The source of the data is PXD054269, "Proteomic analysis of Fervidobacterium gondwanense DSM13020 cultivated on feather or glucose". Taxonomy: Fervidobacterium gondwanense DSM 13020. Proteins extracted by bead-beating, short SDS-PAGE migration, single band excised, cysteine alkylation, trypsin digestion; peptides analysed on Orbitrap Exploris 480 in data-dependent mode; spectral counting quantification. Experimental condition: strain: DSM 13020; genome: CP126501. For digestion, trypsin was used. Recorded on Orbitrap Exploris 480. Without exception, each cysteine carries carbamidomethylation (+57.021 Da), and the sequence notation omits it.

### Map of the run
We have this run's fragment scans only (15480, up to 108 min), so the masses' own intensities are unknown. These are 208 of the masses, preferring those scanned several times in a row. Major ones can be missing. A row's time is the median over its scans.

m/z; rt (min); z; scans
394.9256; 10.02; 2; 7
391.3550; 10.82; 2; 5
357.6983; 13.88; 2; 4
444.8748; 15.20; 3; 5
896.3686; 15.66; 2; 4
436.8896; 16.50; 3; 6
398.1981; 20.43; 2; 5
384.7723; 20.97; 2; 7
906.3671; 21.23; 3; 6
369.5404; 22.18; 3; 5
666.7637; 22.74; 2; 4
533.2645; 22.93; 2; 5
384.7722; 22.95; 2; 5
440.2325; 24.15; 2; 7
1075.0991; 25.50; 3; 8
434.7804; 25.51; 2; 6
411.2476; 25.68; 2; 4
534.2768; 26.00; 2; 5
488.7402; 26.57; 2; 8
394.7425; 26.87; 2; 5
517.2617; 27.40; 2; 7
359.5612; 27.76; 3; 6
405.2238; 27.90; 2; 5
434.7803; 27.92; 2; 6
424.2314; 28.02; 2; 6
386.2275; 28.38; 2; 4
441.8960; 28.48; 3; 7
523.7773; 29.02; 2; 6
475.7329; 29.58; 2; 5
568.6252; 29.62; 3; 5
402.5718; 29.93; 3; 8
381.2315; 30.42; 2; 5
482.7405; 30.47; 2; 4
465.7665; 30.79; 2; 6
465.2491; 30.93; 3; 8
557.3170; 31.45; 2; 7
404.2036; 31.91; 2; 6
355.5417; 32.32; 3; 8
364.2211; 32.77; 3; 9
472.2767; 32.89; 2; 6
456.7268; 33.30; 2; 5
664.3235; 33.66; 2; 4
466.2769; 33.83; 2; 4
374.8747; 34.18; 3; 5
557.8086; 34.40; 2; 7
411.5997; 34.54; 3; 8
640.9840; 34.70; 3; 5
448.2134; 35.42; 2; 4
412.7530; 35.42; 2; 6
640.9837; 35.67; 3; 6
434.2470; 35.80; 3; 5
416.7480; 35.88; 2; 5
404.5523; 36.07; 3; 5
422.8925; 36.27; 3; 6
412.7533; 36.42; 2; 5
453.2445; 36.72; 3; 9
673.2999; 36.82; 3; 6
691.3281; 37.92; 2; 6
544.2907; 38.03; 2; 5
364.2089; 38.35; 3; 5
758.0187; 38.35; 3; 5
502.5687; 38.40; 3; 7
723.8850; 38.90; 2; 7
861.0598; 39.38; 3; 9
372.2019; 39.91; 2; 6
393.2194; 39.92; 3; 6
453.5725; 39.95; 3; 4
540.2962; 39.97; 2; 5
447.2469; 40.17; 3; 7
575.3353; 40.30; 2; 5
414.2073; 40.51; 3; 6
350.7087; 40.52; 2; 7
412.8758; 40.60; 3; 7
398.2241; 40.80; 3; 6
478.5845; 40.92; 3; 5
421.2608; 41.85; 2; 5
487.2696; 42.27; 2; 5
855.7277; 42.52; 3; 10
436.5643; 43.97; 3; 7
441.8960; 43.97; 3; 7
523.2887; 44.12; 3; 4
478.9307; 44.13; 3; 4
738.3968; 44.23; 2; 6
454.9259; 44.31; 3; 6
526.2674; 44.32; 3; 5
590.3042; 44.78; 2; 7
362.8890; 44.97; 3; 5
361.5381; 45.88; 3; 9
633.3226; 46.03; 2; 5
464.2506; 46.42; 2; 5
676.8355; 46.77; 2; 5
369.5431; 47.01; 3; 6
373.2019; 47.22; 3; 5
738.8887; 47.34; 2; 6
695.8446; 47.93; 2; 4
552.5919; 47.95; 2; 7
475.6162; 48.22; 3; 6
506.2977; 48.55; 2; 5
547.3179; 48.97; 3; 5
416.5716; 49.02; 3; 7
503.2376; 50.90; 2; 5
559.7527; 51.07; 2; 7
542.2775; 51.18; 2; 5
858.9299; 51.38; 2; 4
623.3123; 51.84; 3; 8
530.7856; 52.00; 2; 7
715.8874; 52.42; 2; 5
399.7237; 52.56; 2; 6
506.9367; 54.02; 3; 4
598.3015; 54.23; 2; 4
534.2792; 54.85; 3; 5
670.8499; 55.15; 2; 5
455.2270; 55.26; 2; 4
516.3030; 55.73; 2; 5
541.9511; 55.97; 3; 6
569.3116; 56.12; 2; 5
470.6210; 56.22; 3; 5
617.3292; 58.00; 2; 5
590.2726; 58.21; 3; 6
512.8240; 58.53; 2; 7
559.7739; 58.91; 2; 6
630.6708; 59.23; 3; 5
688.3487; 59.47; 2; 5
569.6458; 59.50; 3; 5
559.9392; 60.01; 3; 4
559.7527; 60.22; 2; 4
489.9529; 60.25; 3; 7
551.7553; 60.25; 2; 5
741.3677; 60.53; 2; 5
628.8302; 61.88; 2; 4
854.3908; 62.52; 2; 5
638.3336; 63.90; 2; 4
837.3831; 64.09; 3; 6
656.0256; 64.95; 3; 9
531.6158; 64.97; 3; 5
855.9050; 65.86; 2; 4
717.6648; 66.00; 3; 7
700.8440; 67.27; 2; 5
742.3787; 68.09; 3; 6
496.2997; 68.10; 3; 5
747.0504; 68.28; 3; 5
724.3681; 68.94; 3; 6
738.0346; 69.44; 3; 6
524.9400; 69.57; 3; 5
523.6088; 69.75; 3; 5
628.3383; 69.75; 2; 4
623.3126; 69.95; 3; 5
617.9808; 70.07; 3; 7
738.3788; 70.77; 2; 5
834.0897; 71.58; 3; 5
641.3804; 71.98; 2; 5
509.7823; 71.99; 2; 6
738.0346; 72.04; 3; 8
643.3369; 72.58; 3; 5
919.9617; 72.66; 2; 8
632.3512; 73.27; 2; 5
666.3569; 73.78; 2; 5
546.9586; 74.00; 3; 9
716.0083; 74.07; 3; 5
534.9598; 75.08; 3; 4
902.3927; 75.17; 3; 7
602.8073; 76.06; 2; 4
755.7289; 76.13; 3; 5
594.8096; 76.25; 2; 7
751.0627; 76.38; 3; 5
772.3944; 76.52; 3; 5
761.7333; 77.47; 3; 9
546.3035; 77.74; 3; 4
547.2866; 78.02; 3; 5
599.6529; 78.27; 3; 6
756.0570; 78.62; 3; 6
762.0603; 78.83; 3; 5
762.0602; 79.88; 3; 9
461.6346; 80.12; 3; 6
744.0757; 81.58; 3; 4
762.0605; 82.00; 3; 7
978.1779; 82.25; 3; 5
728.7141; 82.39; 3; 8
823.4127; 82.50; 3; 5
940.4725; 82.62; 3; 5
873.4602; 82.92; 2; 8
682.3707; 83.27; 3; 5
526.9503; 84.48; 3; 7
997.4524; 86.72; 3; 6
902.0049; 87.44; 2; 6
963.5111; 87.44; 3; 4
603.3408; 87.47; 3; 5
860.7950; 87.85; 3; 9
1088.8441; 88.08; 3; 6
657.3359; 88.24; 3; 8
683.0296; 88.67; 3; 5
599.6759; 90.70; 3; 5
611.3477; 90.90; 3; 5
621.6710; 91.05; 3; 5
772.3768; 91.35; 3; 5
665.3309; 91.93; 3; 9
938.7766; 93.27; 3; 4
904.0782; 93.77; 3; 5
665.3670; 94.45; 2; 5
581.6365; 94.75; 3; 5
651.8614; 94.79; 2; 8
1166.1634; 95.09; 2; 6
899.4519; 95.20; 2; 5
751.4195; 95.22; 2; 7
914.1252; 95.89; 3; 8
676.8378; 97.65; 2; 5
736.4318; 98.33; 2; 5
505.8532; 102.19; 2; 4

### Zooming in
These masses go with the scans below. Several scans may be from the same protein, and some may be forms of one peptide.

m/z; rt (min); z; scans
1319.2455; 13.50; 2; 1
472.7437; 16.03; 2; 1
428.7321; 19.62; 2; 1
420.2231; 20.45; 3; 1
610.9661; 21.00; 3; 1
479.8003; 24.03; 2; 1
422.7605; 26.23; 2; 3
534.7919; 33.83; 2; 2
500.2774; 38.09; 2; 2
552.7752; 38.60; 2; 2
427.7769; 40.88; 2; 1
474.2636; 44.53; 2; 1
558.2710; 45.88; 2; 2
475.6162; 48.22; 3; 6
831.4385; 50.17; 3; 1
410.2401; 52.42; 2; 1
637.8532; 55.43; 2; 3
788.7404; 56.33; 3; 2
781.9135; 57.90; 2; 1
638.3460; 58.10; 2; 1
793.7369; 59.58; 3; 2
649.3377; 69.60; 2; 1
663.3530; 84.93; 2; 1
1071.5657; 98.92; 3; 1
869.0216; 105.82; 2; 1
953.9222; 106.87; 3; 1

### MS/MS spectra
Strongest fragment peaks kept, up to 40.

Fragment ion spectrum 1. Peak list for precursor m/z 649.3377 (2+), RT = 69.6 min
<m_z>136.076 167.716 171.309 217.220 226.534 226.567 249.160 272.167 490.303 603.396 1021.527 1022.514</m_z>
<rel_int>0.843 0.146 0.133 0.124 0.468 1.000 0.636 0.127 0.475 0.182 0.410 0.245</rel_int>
Plausible peptides:
1. LYSDESLPFVK [strong, 90%]
From: Peptidase family M23 (SAMN02745226_00836, A0A1M7SEQ8)
Annotated peaks: 490.303 (y4), 603.396 (y5), 1021.527 (y9), 249.160 (a2), 136.076 (Y immonium)

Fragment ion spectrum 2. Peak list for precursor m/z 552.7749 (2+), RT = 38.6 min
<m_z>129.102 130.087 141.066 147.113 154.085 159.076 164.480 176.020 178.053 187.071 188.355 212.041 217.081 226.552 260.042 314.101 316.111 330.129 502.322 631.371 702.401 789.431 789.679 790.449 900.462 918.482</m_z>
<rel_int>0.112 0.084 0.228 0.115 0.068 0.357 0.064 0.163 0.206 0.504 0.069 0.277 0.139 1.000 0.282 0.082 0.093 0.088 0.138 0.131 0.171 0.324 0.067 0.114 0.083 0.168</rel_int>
Plausible peptides:
1. ADESAEELIK [very strong, 99%]
From: Putative esterase (SAMN02745226_00793, A0A1M7SDQ8)
Annotated peaks: 147.113 (y1), 502.322 (y4), 631.371 (y5), 702.401 (y6), 789.431 (y7), 918.482 (y8), 187.071 (b2), 316.111 (b3), 129.102 (y1-H2O), 130.087 (y1-NH3), 900.462 (y8-H2O), 159.076 (a2), 217.081 (int. ES), 330.129 (int. AEE)

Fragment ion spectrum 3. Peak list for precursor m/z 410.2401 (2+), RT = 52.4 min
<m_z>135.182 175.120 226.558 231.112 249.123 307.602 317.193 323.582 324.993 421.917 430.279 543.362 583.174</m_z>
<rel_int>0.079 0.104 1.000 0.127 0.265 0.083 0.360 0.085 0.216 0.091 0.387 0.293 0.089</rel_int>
Plausible peptides:
1. EFLLAAR [strong, 90%]
From: Alanine racemase (SAMN02745226_01068, A0A1M7SLW4)
Annotated peaks: 175.120 (y1), 317.193 (y3), 430.279 (y4), 543.362 (y5), 249.123 (a2)

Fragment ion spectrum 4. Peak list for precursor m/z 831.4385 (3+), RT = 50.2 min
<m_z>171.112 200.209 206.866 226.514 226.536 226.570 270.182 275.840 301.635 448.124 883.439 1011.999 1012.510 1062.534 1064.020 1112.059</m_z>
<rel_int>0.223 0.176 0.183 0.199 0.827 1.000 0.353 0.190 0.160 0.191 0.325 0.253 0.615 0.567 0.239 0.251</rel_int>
Plausible peptides:
1. IGVVTGTVSQGEDEYRGAEAVVKK [weak, 60%]
From: DUF3798 domain-containing protein (SAMN02745226_01201, A0A1M7SS42), if the peptide is right
Annotated peaks: 883.439 (y16++), 1011.999 (y19++), 1062.534 (y20++), 1112.059 (y21++), 171.112 (b2), 270.182 (b3)

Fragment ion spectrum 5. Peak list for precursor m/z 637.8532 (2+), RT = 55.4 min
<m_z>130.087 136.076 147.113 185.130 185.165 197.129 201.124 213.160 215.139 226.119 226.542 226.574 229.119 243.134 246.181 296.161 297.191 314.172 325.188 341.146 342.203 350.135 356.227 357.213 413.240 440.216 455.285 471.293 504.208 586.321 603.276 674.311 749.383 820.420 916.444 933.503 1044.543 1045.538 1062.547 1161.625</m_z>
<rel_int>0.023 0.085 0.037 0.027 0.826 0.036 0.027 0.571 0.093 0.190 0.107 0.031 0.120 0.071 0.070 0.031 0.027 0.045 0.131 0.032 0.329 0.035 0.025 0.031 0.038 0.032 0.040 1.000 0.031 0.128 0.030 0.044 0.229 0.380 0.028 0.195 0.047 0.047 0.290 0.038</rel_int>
Plausible peptides:
1. IVELAYDPQVK [very strong, 99%]
From: DUF3798 domain-containing protein (SAMN02745226_01201, A0A1M7SS42)
Annotated peaks: 147.113 (y1), 246.181 (y2), 471.293 (y4), 586.321 (y5), 749.383 (y6), 820.420 (y7), 933.503 (y8), 1062.547 (y9), 1161.625 (y10), 213.160 (b2), 342.203 (b3), 455.285 (b4), 130.087 (y1-NH3), 356.227 (y3-H2O), 357.213 (y3-NH3), 1044.543 (y9-H2O), 185.165 (a2), 185.130 (int. LA), 201.124 (int. VE-CO), 215.139 (int. EL-CO), 226.119 (int. PQ), 229.119 (int. VE), 243.134 (int. EL), 296.161 (int. ELA-H2O), 314.172 (int. ELA), 325.188 (int. PQV), 341.146 (int. DPQ), 350.135 (int. AYD), 413.240 (int. VELA), 440.216 (int. DPQV), 504.208 (int. YDPQ), 136.076 (Y immonium), 1045.538 (y9-H2O iso1)

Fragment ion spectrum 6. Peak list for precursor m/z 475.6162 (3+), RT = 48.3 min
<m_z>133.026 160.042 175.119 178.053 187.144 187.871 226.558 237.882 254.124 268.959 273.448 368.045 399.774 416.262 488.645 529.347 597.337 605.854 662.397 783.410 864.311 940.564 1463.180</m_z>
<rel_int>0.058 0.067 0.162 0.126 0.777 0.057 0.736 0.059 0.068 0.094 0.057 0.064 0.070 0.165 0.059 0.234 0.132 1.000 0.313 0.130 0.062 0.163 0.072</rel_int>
Plausible peptides: unknown

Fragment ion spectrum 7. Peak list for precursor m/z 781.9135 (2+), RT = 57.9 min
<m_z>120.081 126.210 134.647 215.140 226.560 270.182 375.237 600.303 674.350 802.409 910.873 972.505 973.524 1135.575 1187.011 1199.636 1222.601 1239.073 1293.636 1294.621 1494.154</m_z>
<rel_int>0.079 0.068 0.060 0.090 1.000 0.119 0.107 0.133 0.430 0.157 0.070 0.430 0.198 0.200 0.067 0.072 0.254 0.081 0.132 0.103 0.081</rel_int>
Plausible peptides:
1. VGIASYGLQPSDTVR [very strong, 99%]
From: Alanine racemase (SAMN02745226_01068, A0A1M7SLW4)
Annotated peaks: 375.237 (y3), 674.350 (y6), 802.409 (y7), 972.505 (y9), 1135.575 (y10), 1222.601 (y11), 1293.636 (y12), 270.182 (b3)

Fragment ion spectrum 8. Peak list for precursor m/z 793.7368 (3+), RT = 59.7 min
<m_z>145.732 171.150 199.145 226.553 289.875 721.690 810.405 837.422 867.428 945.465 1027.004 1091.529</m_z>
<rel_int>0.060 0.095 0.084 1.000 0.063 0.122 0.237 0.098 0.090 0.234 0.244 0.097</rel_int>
Plausible peptides:
1. VVQYGVNPQTEVIDYDEVRR [strong, 90%]
From: Serine hydroxymethyltransferase (glyA, A0A1M7SDR7)
Annotated peaks: 837.422 (y6), 810.405 (y13++), 867.428 (y14++), 945.465 (y16++), 1027.004 (y17++), 199.145 (b2), 171.150 (a2)

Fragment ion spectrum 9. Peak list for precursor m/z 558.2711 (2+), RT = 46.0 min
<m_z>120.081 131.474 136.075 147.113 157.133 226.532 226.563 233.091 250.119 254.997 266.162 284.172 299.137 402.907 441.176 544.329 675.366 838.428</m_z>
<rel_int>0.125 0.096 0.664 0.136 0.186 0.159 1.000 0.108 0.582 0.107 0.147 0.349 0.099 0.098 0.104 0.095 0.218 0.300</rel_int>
Plausible peptides:
1. NYYMFIHK [very strong, 99%]
From: DUF3798 domain-containing protein (SAMN02745226_01201, A0A1M7SS42)
Annotated peaks: 147.113 (y1), 284.172 (y2), 544.329 (y4), 675.366 (y5), 838.428 (y6), 441.176 (b3), 266.162 (y2-H2O), 250.119 (a2), 120.081 (F immonium), 136.075 (Y immonium)

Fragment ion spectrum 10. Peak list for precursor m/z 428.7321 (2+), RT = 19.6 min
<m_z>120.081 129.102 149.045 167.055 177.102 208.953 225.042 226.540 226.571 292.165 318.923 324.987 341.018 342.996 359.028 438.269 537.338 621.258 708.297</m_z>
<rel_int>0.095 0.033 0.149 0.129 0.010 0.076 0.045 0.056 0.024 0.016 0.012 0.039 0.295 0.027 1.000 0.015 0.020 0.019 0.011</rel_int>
Plausible peptides:
1. DGFVYKK [strong, 90%]
From: Putative esterase (SAMN02745226_00793, A0A1M7SDQ8)
Annotated peaks: 438.269 (y3), 537.338 (y4), 129.102 (y1-H2O), 120.081 (F immonium)

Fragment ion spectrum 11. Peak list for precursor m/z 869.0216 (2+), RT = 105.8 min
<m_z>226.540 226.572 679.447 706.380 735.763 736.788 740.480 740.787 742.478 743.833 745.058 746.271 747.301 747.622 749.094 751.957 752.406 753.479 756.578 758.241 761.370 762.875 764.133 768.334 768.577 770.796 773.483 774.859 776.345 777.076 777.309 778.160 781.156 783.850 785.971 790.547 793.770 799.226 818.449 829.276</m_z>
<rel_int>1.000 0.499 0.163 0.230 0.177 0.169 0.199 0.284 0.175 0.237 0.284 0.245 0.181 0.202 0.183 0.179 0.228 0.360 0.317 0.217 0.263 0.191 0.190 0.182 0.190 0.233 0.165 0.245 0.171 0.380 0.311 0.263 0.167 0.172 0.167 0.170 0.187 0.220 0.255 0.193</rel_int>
Plausible peptides: unknown

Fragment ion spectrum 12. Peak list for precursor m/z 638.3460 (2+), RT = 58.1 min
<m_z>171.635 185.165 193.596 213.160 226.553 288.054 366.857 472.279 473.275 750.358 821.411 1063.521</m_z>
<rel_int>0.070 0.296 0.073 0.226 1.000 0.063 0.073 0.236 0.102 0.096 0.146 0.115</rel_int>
Relative to scan 5, the neutral mass is about 0.99 Da heavier. Shared peaks include scan 5's b2. Shifted by that mass: scan 5's y4 to 472.279, y6 to 750.358, y7 to 821.411, y9 to 1063.521.
Plausible peptides:
1. IVELAYDPQ[Deamidated]VK [strong, 85%]
From: DUF3798 domain-containing protein (SAMN02745226_01201, A0A1M7SS42)
Annotated peaks: 472.279 (y4), 750.358 (y6), 821.411 (y7), 1063.521 (y9), 213.160 (b2), 185.165 (a2)

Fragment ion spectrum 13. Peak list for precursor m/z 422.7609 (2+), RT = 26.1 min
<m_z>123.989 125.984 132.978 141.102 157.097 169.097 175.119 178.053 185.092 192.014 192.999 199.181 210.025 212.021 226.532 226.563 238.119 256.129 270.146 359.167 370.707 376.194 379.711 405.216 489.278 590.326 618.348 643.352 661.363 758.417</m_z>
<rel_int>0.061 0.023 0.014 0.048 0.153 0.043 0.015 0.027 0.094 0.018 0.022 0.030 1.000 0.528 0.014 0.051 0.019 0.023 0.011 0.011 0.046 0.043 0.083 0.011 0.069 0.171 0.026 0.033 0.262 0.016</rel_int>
Plausible peptides:
1. LIVTEAAK [weak, 60%]
From: DUF3798 domain-containing protein (SAMN02745226_01201, A0A1M7SS42), if the peptide is right
Annotated peaks: 618.348 (y6), 199.181 (a2)

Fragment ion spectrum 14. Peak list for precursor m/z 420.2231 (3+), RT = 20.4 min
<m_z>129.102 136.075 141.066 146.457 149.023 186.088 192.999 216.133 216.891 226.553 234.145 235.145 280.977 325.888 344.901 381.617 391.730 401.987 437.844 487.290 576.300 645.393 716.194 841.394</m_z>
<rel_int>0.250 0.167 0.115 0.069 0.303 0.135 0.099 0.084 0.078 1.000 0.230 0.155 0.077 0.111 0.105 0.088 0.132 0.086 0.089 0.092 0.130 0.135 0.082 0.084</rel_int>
Plausible peptides:
1. ANAYGHGAVALSK [strong, 90%]
From: Alanine racemase (SAMN02745226_01068, A0A1M7SLW4)
Annotated peaks: 234.145 (y2), 645.393 (y7), 391.730 (y8++), 186.088 (b2), 841.394 (b9), 129.102 (y1-H2O), 216.133 (y2-H2O), 136.075 (Y immonium)

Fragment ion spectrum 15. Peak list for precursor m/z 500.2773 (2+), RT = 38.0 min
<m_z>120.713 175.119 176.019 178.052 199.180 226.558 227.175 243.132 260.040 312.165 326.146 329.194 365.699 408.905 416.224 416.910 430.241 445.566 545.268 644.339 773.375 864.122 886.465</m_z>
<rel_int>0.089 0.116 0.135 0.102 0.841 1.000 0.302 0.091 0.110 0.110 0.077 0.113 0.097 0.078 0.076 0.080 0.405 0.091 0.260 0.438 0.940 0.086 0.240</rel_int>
Plausible peptides:
1. ILEVDTPGR [very strong, 99%]
From: DUF3798 domain-containing protein (SAMN02745226_01201, A0A1M7SS42)
Annotated peaks: 175.119 (y1), 329.194 (y3), 430.241 (y4), 545.268 (y5), 644.339 (y6), 773.375 (y7), 886.465 (y8), 227.175 (b2), 312.165 (y3-NH3), 199.180 (a2), 243.132 (int. LE)

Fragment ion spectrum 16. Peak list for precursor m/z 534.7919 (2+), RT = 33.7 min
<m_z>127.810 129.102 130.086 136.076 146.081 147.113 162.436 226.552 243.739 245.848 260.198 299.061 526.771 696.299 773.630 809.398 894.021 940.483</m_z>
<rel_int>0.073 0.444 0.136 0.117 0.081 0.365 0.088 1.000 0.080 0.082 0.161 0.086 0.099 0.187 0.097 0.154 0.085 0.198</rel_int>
Plausible peptides:
1. KGDMTYILK [strong, 90%]
From: DUF3798 domain-containing protein (SAMN02745226_01201, A0A1M7SS42)
Annotated peaks: 147.113 (y1), 260.198 (y2), 940.483 (y8), 696.299 (b6), 809.398 (b7), 129.102 (y1-H2O), 130.086 (y1-NH3), 136.076 (Y immonium)

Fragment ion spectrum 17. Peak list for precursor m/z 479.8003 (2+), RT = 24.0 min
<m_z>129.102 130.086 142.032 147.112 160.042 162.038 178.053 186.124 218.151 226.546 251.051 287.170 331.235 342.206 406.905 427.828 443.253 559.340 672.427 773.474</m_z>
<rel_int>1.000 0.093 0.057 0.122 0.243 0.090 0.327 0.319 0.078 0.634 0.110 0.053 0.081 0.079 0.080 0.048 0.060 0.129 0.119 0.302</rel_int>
Plausible peptides:
1. GKTIVELAK [very strong, 99%]
From: DUF3798 domain-containing protein (SAMN02745226_01201, A0A1M7SS42)
Annotated peaks: 147.112 (y1), 218.151 (y2), 331.235 (y3), 559.340 (y5), 672.427 (y6), 773.474 (y7), 186.124 (b2), 287.170 (b3), 129.102 (y1-H2O), 130.086 (y1-NH3), 443.253 (y4-NH3)

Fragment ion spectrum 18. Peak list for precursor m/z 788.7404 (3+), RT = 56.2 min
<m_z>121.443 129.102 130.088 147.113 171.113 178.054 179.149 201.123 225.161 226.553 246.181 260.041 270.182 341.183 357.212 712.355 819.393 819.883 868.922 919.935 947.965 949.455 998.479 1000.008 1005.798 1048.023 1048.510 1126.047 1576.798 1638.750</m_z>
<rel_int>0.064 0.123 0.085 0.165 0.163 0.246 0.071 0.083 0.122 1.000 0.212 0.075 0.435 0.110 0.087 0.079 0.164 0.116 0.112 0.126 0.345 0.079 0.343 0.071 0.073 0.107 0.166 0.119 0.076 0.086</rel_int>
Plausible peptides:
1. IGVVTGTVSQGEDEYRGAEAVVK [strong, 90%]
From: DUF3798 domain-containing protein (SAMN02745226_01201, A0A1M7SS42)
Annotated peaks: 147.113 (y1), 246.181 (y2), 819.393 (y15++), 868.922 (y16++), 947.965 (y18++), 998.479 (y19++), 1048.023 (y20++), 1126.047 (y22++), 171.113 (b2), 270.182 (b3), 129.102 (y1-H2O), 130.088 (y1-NH3), 201.123 (int. VT), 357.212 (int. GVVT)

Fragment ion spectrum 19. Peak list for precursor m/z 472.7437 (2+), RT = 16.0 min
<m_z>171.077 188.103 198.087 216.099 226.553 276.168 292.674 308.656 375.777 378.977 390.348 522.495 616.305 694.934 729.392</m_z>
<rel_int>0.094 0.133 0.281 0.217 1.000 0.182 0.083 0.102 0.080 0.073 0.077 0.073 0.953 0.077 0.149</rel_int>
Plausible peptides:
1. NTIPNETR [strong, 90%]
From: Serine hydroxymethyltransferase (glyA, A0A1M7SDR7)
Annotated peaks: 276.168 (y2), 616.305 (y5), 308.656 (y5++), 729.392 (y6), 216.099 (b2), 198.087 (b2-H2O), 188.103 (a2)

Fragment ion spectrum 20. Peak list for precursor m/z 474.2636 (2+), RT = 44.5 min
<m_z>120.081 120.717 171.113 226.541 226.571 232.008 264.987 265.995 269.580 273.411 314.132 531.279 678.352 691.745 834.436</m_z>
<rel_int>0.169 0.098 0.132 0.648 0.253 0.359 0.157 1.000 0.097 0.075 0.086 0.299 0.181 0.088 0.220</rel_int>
Plausible peptides:
1. LGVFPSEAK [very strong, 99%]
From: Alanine racemase (SAMN02745226_01068, A0A1M7SLW4)
Annotated peaks: 531.279 (y5), 678.352 (y6), 834.436 (y8), 171.113 (b2), 314.132 (int. PSE), 120.081 (F immonium)

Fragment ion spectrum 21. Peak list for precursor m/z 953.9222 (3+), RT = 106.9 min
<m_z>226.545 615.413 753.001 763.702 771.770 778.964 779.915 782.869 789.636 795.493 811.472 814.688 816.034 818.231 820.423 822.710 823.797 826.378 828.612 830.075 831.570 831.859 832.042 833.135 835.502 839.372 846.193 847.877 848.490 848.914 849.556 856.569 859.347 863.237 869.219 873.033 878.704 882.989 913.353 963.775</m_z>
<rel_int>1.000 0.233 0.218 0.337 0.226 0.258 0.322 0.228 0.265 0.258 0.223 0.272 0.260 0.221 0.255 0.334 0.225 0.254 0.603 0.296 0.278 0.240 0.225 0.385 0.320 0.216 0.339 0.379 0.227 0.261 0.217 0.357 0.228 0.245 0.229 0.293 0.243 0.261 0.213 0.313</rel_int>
Plausible peptides: not identified

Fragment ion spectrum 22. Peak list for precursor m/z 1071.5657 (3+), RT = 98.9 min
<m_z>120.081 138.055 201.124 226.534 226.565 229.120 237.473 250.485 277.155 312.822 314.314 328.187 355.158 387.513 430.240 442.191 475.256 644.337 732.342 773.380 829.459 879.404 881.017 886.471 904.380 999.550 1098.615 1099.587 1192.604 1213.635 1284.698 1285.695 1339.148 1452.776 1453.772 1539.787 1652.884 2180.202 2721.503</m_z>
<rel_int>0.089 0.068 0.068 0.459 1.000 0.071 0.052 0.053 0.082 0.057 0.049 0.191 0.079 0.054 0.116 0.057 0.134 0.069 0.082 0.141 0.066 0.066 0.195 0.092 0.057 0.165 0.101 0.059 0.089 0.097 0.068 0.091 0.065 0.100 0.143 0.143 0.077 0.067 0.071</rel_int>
Against scan 15, the neutral mass is about 2213.14 Da heavier. Recurring here: scan 15's y4, y6, y7 and y8.
Plausible peptides:
1. DIVFVVGVPHEDPGVISPAADVILEVDTPGR [very strong, 99%]
From: DUF3798 domain-containing protein (SAMN02745226_01201, A0A1M7SS42)
Annotated peaks: 430.240 (y4), 644.337 (y6), 773.380 (y7), 886.471 (y8), 999.550 (y9), 1098.615 (y10), 1213.635 (y11), 1284.698 (y12), 1452.776 (y14), 1539.787 (y15), 1652.884 (y16), 1192.604 (y23++), 229.120 (b2), 328.187 (b3), 475.256 (b4), 201.124 (a2), 120.081 (F immonium), 1285.695 (y12 iso1), 1453.772 (y14 iso1)

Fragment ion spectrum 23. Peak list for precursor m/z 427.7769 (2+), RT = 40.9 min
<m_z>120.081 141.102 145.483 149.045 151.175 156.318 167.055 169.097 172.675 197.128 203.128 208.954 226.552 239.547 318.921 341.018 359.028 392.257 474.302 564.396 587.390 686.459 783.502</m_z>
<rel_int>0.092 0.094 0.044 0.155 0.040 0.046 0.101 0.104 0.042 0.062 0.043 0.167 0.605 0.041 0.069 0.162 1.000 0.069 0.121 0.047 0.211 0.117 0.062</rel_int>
Plausible peptides:
1. APVIVISR [very strong, 99%]
From: Phosphate butyryltransferase (SAMN02745226_00229, A0A1M7RVP0)
Annotated peaks: 474.302 (y4), 587.390 (y5), 686.459 (y6), 783.502 (y7), 392.257 (y7++), 169.097 (b2), 141.102 (a2)

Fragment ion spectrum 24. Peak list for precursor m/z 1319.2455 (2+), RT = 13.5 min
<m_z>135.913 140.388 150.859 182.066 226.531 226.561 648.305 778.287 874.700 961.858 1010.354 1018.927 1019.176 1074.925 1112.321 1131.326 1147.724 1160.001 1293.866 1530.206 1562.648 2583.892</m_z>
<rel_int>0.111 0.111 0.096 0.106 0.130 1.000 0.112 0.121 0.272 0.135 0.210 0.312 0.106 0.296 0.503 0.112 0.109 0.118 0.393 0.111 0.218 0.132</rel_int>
Plausible peptides: no confident match

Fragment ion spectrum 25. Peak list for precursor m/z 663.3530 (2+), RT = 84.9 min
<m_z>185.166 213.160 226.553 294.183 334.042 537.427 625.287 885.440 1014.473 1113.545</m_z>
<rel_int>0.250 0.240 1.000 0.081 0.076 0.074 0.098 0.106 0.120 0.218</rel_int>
Plausible peptides:
1. IVVEFLSEDFK [very strong, 99%]
From: Peptidase family M23 (SAMN02745226_00836, A0A1M7SEQ8)
Annotated peaks: 294.183 (y2), 625.287 (y5), 885.440 (y7), 1014.473 (y8), 1113.545 (y9), 213.160 (b2), 185.166 (a2)

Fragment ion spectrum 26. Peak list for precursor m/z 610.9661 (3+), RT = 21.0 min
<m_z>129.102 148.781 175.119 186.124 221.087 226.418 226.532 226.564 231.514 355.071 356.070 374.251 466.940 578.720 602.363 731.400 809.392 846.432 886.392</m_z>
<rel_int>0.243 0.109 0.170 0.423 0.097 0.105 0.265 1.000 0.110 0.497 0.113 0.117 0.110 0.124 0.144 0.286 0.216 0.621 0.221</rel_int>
Plausible peptides:
1. NVKDEEGNVDEEVAKR [strong, 90%]
From: Serine hydroxymethyltransferase (glyA, A0A1M7SDR7)
Annotated peaks: 175.119 (y1), 374.251 (y3), 602.363 (y5), 731.400 (y6), 846.432 (y7), 809.392 (y14++), 886.392 (b8), 186.124 (a2)

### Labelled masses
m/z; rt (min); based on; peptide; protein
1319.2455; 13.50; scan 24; no label; -
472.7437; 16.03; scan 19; NTIPNETR; glyA
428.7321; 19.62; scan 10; DGFVYKK; Putative esterase (A0A1M7SDQ8)
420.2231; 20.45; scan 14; ANAYGHGAVALSK; Alanine racemase (A0A1M7SLW4)
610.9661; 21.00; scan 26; NVKDEEGNVDEEVAKR; glyA
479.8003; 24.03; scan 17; GKTIVELAK; DUF3798 domain-containing protein (A0A1M7SS42)
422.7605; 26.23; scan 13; LIVTEAAK (uncertain); DUF3798 domain-containing protein (A0A1M7SS42), if the peptide is right
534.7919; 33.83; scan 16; KGDMTYILK; DUF3798 domain-containing protein (A0A1M7SS42)
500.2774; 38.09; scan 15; ILEVDTPGR; DUF3798 domain-containing protein (A0A1M7SS42)
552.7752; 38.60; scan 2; ADESAEELIK; Putative esterase (A0A1M7SDQ8)
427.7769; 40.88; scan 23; APVIVISR; Phosphate butyryltransferase (A0A1M7RVP0)
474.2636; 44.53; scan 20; LGVFPSEAK; Alanine racemase (A0A1M7SLW4)
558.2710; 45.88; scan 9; NYYMFIHK; DUF3798 domain-containing protein (A0A1M7SS42)
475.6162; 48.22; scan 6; no label; -
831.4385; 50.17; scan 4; IGVVTGTVSQGEDEYRGAEAVVKK (uncertain); DUF3798 domain-containing protein (A0A1M7SS42), if the peptide is right
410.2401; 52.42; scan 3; EFLLAAR; Alanine racemase (A0A1M7SLW4)
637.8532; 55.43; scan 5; IVELAYDPQVK; DUF3798 domain-containing protein (A0A1M7SS42)
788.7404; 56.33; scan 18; IGVVTGTVSQGEDEYRGAEAVVK; DUF3798 domain-containing protein (A0A1M7SS42)
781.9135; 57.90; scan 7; VGIASYGLQPSDTVR; Alanine racemase (A0A1M7SLW4)
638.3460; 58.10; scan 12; IVELAYDPQ[Deamidated]VK; DUF3798 domain-containing protein (A0A1M7SS42)
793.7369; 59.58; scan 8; VVQYGVNPQTEVIDYDEVRR; glyA
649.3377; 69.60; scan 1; LYSDESLPFVK; Peptidase family M23 (A0A1M7SEQ8)
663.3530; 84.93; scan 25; IVVEFLSEDFK; Peptidase family M23 (A0A1M7SEQ8)
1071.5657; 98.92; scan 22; DIVFVVGVPHEDPGVISPAADVILEVDTPGR; DUF3798 domain-containing protein (A0A1M7SS42)
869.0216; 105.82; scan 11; no label; -
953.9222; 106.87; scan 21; no label; -

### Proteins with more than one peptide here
- Scans 1 and 25: 2 peptides of Peptidase family M23 (SAMN02745226_00836, A0A1M7SEQ8). These scans cover residues 129-139 and 284-294 of its 329 residues.
- Scans 2 and 10: 2 peptides of Putative esterase (SAMN02745226_00793, A0A1M7SDQ8). These scans cover residues 60-66 and 191-200 of its 386 residues.
- Scans 3, 7, 14 and 20: 4 peptides of Alanine racemase (SAMN02745226_01068, A0A1M7SLW4). These scans cover residues 37-49, 131-146 and 211-225 of its 364 residues.
- Scans 5, 9, 12, 15, 16, 17, 18 and 22: 7 peptides of DUF3798 domain-containing protein (SAMN02745226_01201, A0A1M7SS42). These scans cover residues 25-47, 73-83, 107-146, 270-278 and 355-362 of its 371 residues. Scans 4 and 13 may belong here too.
- Scans 8, 19 and 26: 3 peptides of Serine hydroxymethyltransferase (glyA, A0A1M7SDR7). These scans cover residues 139-158, 343-350 and 388-403 of its 425 residues.